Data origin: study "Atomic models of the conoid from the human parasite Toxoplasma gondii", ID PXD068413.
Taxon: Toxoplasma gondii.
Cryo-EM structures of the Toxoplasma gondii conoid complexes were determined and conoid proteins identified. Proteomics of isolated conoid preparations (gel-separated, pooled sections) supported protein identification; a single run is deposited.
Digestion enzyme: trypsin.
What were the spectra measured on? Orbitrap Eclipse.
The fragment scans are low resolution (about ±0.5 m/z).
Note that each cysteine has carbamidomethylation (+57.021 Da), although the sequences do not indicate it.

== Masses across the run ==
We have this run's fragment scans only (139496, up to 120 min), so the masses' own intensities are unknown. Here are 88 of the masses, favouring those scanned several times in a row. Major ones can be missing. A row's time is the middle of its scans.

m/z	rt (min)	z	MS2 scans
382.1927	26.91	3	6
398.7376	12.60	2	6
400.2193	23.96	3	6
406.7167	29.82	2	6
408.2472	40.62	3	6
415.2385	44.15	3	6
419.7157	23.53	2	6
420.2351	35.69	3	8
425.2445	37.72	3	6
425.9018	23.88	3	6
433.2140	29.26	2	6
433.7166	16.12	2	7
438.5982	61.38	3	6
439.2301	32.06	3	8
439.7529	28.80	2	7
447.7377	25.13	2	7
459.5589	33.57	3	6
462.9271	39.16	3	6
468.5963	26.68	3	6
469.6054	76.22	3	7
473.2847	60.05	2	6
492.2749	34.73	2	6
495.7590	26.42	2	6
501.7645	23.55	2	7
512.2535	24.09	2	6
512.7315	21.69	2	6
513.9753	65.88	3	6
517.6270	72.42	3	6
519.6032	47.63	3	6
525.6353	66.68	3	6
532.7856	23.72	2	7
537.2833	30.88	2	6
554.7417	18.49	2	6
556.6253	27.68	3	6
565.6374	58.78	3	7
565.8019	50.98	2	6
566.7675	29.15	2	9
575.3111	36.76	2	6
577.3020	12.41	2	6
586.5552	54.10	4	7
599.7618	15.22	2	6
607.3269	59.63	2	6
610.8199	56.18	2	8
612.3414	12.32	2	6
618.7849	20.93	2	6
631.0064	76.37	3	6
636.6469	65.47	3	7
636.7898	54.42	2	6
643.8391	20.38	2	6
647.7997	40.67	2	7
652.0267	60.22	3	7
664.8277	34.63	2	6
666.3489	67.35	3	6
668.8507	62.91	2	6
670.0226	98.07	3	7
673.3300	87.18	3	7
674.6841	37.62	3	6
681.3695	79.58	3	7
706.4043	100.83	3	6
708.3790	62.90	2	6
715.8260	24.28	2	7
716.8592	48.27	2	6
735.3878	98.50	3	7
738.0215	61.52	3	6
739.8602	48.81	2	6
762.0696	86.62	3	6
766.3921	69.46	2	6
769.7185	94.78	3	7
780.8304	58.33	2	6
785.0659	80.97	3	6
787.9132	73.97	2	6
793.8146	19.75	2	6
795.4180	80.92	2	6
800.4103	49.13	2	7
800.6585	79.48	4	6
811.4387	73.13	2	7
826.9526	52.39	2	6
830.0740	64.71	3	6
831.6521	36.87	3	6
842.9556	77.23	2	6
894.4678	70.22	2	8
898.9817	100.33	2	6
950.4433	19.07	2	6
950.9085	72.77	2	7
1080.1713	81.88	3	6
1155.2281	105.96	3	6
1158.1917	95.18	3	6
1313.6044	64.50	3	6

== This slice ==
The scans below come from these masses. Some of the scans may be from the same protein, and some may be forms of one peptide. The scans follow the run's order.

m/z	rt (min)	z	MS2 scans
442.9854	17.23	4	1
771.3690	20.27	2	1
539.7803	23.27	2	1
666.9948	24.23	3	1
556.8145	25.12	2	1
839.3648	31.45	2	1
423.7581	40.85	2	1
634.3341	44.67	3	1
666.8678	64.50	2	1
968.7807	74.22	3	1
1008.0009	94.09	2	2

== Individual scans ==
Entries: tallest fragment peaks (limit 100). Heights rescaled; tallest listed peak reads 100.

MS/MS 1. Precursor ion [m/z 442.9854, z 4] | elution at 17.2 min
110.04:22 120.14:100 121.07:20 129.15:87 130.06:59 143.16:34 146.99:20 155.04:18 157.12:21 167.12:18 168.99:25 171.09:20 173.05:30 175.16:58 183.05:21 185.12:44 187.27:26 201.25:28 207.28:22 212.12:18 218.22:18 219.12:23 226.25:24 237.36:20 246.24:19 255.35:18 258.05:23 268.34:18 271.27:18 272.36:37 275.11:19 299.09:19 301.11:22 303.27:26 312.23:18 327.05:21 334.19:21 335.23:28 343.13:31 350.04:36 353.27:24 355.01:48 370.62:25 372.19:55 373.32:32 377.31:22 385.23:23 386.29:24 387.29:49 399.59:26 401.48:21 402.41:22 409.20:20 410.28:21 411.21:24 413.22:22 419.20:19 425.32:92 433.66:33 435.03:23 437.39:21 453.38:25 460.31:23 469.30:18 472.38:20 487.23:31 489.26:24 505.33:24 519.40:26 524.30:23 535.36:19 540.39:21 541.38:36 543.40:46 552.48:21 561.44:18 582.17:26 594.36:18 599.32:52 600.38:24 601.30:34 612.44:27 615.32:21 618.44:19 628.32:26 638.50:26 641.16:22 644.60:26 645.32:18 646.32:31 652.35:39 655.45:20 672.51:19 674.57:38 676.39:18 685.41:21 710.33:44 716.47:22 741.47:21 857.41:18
Potential peptides:
1) AAAKAQEEEAAVLQSPR - 85%
Peak labels:
175.16	y1 +R
272.36	y2 +P
487.23	y4 +QS
600.38	y5 +L
543.40	y15^3
143.16	b2 +AA
413.22	b5 +AKA
207.28	b5^2
541.38	b6 +Q
271.27	b6^2
469.30	y4-18
524.30	b6-17

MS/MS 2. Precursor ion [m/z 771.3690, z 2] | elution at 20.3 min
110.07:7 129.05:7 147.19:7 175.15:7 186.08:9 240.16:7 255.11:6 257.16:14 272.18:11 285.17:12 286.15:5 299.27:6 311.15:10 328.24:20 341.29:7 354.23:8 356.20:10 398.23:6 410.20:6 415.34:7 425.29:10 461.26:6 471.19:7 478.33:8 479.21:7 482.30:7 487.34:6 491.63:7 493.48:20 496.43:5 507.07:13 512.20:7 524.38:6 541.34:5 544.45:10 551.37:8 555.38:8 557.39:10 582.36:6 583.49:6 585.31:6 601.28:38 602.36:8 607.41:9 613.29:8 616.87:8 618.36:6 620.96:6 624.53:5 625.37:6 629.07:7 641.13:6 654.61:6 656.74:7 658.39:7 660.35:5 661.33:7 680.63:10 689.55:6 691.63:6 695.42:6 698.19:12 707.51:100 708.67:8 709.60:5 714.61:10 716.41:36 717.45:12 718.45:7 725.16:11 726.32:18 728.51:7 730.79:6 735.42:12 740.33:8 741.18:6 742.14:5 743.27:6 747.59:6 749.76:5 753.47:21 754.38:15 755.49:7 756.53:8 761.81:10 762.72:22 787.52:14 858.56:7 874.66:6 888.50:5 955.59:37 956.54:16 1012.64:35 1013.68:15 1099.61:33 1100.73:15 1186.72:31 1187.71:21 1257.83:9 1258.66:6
Potential peptides:
1) GGGLASSGPAAN(+0.98)GGGGTPR - 99%
Peak labels:
175.15	y1 +R
272.18	y2 +P
487.34	y5 +GGT
544.45	y6 +G
601.28	y7 +G
716.41	y8 +N(+0.98)
787.52	y9 +A
858.56	y10 +A
955.59	y11 +P
478.33	y11^2
1012.64	y12 +G
507.07	y12^2
1099.61	y13 +S
1186.72	y14 +S
1257.83	y15 +A
714.61	y17^2 +GL
285.17	b4
356.20	b5 +A
755.49	b10
425.29	b6-18
328.24	a5
415.34	a6
762.72	prec-18^2
602.36	y7 isotope
717.45	y8 isotope
956.54	y11 isotope
1013.68	y12 isotope
1100.73	y13 isotope
1187.71	y14 isotope
1258.66	y15 isotope

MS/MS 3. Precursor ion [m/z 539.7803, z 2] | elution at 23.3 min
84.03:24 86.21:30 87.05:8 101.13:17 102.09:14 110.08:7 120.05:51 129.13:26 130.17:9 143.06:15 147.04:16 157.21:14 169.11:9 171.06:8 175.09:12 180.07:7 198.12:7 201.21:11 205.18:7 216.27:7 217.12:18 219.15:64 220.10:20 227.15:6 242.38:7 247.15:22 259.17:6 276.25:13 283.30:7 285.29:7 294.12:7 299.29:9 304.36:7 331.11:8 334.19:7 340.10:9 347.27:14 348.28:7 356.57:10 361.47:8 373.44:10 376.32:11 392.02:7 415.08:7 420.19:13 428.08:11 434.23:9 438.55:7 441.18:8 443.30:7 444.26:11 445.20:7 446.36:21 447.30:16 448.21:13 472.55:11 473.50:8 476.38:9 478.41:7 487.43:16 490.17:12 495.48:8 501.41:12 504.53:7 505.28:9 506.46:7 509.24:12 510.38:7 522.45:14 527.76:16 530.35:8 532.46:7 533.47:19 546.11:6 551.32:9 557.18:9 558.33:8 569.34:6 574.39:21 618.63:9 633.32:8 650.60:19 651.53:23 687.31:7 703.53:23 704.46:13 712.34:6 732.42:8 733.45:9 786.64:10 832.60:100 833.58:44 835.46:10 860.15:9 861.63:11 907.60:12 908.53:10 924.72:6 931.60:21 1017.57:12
Potential peptides:
1) FVEEQVATR - 99%
Peak labels:
175.09	y1 +R
276.25	y2 +T
347.27	y3 +A
446.36	y4 +V
574.39	y5 +Q
703.53	y6 +E
832.60	y7 +E
931.60	y8 +V
247.15	b2 +FV
376.32	b3 +E
505.28	b4 +E
633.32	b5 +Q
732.42	b6 +V
157.21	y1-18
259.17	y2-17
219.15	a2
704.46	y6 isotope
833.58	y7 isotope

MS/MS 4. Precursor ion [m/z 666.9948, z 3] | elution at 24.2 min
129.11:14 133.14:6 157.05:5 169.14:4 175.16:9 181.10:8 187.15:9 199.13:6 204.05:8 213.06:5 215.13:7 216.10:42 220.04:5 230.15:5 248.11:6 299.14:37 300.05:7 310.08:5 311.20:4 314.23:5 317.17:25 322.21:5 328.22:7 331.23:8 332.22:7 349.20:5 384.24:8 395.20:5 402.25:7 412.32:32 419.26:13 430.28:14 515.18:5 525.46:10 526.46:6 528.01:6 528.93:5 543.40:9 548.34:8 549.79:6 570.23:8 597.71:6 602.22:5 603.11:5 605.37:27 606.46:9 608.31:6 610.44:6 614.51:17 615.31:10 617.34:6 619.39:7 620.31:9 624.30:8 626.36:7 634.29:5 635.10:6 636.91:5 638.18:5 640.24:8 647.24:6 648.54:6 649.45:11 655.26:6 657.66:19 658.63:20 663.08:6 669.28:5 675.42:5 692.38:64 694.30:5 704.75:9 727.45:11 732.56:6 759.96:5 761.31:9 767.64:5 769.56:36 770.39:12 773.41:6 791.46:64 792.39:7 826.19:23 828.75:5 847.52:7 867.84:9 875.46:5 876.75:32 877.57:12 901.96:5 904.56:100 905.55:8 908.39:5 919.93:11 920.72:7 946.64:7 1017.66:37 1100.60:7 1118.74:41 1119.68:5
Potential peptides: no reliable match

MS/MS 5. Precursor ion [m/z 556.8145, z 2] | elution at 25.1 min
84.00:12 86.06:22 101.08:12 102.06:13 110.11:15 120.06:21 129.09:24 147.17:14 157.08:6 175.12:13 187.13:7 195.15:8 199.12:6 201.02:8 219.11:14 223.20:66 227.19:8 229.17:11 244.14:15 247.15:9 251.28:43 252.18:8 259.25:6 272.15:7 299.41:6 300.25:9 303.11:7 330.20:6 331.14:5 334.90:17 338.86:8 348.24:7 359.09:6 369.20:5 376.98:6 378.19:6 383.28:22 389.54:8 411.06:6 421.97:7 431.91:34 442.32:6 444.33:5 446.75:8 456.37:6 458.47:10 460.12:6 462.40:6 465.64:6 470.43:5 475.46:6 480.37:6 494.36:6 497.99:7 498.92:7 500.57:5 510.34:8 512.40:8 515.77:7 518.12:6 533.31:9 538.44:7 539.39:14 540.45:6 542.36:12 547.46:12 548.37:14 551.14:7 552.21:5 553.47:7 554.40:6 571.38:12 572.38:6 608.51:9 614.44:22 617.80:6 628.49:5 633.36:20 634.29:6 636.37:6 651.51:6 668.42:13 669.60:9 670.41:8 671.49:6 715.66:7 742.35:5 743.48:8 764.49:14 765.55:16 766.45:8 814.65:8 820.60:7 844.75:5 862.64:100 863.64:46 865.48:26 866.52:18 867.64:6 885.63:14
Potential peptides:
1) HIPPPPGLER - 75%
Peak labels:
175.12	y1 +R
571.38	y5
668.42	y6 +P
334.90	y6^2
765.55	y7 +P
383.28	y7^2
862.64	y8 +P
431.91	y8^2
251.28	b2 +HI
348.24	b3 +P
542.36	b5 +PP
456.37	y4-18
553.47	y5-18
651.51	y6-17
330.20	b3-18
223.20	a2
86.06	imm(L/I)
766.45	y7 isotope
863.64	y8 isotope

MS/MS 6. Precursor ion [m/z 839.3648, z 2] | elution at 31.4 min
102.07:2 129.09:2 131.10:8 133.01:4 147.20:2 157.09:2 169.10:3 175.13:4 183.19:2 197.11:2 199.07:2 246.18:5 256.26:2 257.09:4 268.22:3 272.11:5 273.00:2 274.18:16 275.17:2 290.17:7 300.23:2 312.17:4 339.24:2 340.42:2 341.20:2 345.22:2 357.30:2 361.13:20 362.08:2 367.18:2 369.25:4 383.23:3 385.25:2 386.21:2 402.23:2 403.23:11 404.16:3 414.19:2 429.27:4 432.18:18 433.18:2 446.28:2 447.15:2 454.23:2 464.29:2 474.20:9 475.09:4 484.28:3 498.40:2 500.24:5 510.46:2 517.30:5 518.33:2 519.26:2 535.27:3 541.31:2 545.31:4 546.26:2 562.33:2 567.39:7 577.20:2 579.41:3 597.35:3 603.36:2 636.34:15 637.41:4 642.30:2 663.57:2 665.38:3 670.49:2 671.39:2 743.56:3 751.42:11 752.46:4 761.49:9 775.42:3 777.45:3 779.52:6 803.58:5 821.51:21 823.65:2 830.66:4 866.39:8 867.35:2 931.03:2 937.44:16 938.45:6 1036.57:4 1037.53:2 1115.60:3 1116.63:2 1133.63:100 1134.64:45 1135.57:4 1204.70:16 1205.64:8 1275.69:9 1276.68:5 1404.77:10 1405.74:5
Potential peptides:
1) LCEAAPVADDTACER - 99%
Peak labels:
175.13	y1 +R
464.29	y3 +CE
535.27	y4 +A
636.34	y5 +T
751.42	y6 +D
866.39	y7 +D
937.44	y8 +A
1036.57	y9 +V
1133.63	y10 +P
567.39	y10^2
1204.70	y11 +A
1275.69	y12 +A
1404.77	y13 +E
274.18	b2 +LC
403.23	b3 +E
474.20	b4 +A
545.31	b5 +A
385.25	b3-18
246.18	a2
404.16	b3 isotope
475.09	b4 isotope
546.26	b5 isotope
637.41	y5 isotope
752.46	y6 isotope
867.35	y7 isotope
938.45	y8 isotope
1037.53	y9 isotope
1134.64	y10 isotope
1205.64	y11 isotope
1276.68	y12 isotope
1405.74	y13 isotope

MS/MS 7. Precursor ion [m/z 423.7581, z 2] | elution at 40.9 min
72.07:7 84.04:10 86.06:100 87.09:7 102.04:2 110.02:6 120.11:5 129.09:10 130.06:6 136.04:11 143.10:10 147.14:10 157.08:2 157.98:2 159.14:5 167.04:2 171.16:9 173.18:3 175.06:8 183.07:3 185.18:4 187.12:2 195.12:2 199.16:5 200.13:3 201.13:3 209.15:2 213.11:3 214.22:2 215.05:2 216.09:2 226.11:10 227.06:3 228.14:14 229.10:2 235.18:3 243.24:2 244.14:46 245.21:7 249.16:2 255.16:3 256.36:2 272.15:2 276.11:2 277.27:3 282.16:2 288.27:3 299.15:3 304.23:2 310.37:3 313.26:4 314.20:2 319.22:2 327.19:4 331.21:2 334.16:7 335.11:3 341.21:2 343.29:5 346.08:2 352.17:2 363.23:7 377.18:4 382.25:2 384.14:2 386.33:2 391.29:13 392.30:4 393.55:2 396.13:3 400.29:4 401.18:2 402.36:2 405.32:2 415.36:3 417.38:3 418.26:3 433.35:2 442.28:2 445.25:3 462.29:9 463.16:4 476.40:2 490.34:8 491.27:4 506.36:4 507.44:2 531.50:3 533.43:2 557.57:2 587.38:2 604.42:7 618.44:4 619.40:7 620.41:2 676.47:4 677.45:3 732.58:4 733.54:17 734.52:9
Potential peptides:
1) LGGLYVPK - 99%
Peak labels:
147.14	y1 +K
244.14	y2 +P
343.29	y3 +V
506.36	y4 +Y
619.40	y5 +L
676.47	y6 +G
733.54	y7 +G
171.16	b2 +LG
228.14	b3 +G
341.21	b4 +L
129.09	y1-18
226.11	y2-18
143.10	a2
72.07	imm(V)
136.04	imm(Y)
620.41	y5 isotope
734.52	y7 isotope

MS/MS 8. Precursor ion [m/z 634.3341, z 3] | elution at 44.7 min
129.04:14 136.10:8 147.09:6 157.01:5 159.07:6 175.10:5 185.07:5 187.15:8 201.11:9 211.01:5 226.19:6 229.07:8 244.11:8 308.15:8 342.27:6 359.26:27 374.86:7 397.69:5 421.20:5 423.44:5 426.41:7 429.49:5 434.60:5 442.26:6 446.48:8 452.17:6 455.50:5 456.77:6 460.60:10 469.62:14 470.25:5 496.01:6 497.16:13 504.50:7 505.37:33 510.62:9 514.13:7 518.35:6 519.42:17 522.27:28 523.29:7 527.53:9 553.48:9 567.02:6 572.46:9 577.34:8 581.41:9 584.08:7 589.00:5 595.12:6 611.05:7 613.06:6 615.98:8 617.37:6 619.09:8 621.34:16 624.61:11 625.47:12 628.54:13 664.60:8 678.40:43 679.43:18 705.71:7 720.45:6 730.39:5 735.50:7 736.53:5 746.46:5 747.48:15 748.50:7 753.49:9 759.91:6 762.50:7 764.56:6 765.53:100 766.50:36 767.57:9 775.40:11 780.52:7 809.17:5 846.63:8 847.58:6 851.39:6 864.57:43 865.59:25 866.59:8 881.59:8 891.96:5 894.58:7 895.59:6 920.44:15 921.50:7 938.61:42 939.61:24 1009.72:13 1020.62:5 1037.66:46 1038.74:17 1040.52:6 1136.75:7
Potential peptides:
1) TGVSVHATQGVVSGVYPSR - 99%
Peak labels:
175.10	y1 +R
359.26	y3 +PS
522.27	y4 +Y
621.34	y5 +V
678.40	y6 +G
765.53	y7 +S
864.57	y8 +V
625.47	y12^2
159.07	b2 +TG
581.41	b6
753.49	b8 +AT
881.59	b9 +Q
938.61	b10 +G
469.62	b10^2
1037.66	b11 +V
519.42	b11^2
1136.75	b12 +V
342.27	y3-17
505.37	y4-17
747.48	y7-18
426.41	b5-18
735.50	b8-18
920.44	b10-18
553.48	a6
510.62	b11-18^2 or y10^2
628.54	prec-18^3
136.10	imm(Y)
523.29	y4 isotope
679.43	y6 isotope
766.50	y7 isotope
865.59	y8 isotope
921.50	b10-18 isotope
939.61	b10 isotope
1038.74	b11 isotope

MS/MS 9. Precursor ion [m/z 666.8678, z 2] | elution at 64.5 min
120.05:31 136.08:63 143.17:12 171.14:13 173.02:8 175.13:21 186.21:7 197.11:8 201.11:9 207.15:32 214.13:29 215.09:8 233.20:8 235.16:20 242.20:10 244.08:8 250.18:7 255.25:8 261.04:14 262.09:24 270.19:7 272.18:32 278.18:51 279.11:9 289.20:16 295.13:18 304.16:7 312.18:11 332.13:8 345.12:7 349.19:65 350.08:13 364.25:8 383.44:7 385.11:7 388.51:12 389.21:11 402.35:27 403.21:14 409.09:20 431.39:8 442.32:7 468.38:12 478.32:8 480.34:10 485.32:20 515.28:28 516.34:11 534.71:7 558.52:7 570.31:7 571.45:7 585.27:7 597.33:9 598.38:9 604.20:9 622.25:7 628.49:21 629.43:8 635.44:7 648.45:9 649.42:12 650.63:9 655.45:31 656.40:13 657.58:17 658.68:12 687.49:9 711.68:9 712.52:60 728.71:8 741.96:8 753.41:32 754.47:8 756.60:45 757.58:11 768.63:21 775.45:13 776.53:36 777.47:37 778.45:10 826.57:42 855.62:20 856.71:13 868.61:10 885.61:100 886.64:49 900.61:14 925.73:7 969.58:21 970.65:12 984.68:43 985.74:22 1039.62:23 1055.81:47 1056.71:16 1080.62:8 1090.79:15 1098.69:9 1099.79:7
Potential peptides:
1) YNAVEQIIINR - 99%
Peak labels:
175.13	y1 +R
289.20	y2 +N
402.35	y3 +I
515.28	y4 +I
628.49	y5 +I
756.60	y6 +Q
885.61	y7 +E
984.68	y8 +V
1055.81	y9 +A
278.18	b2 +YN
349.19	b3 +A
272.18	y2-17
868.61	y7-17
332.13	b3-17
687.49	b6-18
250.18	a2
350.08	b3 isotope
516.34	y4 isotope
629.43	y5 isotope
757.58	y6 isotope
886.64	y7 isotope
985.74	y8 isotope
1056.71	y9 isotope

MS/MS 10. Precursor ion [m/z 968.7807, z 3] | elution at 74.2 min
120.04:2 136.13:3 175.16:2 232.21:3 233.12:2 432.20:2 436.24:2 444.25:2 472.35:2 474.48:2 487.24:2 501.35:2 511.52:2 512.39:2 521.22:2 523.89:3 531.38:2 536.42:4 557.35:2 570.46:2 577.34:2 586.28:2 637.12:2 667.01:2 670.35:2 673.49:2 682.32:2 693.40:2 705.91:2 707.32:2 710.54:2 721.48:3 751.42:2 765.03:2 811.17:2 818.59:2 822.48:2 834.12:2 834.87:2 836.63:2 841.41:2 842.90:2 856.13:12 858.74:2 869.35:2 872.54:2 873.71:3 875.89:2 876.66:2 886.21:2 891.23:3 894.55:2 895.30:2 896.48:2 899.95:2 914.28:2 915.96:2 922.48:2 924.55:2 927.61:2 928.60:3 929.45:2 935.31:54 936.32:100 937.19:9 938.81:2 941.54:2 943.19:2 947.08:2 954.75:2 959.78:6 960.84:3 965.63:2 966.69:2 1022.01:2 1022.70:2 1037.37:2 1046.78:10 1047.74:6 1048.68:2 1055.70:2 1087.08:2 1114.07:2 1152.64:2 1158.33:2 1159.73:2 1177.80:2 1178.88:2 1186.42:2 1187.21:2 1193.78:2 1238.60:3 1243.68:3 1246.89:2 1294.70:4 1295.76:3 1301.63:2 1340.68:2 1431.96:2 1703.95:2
Potential peptides: unassigned

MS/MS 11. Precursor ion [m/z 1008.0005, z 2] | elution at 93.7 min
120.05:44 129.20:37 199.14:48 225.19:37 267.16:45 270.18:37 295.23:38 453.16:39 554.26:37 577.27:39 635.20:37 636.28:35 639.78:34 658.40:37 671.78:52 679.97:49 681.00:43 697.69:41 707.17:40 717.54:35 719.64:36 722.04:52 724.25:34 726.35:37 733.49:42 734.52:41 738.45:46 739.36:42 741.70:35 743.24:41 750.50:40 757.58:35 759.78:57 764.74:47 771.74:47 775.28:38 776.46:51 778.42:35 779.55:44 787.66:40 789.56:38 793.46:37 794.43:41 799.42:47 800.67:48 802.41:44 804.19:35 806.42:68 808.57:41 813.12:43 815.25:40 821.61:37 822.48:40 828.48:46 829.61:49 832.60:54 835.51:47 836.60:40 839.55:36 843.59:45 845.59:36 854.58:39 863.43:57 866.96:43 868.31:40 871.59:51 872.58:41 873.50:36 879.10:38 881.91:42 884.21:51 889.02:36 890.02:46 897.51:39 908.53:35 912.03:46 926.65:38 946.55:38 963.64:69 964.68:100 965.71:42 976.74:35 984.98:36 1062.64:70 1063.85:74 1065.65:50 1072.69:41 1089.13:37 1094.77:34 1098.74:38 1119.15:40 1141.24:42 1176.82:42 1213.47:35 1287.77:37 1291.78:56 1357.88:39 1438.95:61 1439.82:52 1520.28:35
Potential peptides: no reliable match

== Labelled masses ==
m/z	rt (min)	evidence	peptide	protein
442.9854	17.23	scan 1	AAAKAQEEEAAVLQSPR	-
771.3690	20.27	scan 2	GGGLASSGPAAN(+0.98)GGGGTPR	Tho complex subunit 7 (A0A125YWG3)
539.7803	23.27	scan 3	FVEEQVATR	Tho complex subunit 7 (A0A125YWG3)
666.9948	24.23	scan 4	no label	-
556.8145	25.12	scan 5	HIPPPPGLER (uncertain)	Optic atrophy 3 protein (Opa3) protein (A0A125YG82), if the peptide is right
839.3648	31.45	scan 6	LCEAAPVADDTACER	Optic atrophy 3 protein (Opa3) protein (A0A125YG82)
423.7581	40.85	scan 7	LGGLYVPK	Optic atrophy 3 protein (Opa3) protein (A0A125YG82)
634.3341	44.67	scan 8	TGVSVHATQGVVSGVYPSR	Optic atrophy 3 protein (Opa3) protein (A0A125YG82)
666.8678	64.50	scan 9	YNAVEQIIINR	Optic atrophy 3 protein (Opa3) protein (A0A125YG82)
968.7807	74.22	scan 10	no label	-
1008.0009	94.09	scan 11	no label	-

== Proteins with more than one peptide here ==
- Scans 2 and 3: 2 peptides of Tho complex subunit 7 (TGME49_294780, A0A125YWG3). These scans cover residues 52-70 and 286-294 of its 323 residues.
- Scans 6, 7, 8 and 9: 4 peptides of Optic atrophy 3 protein (Opa3) protein (TGME49_254050, A0A125YG82). These scans cover residues 45-55, 186-204, 292-306 and 324-331 of its 352 residues. Scan 5 may belong here too.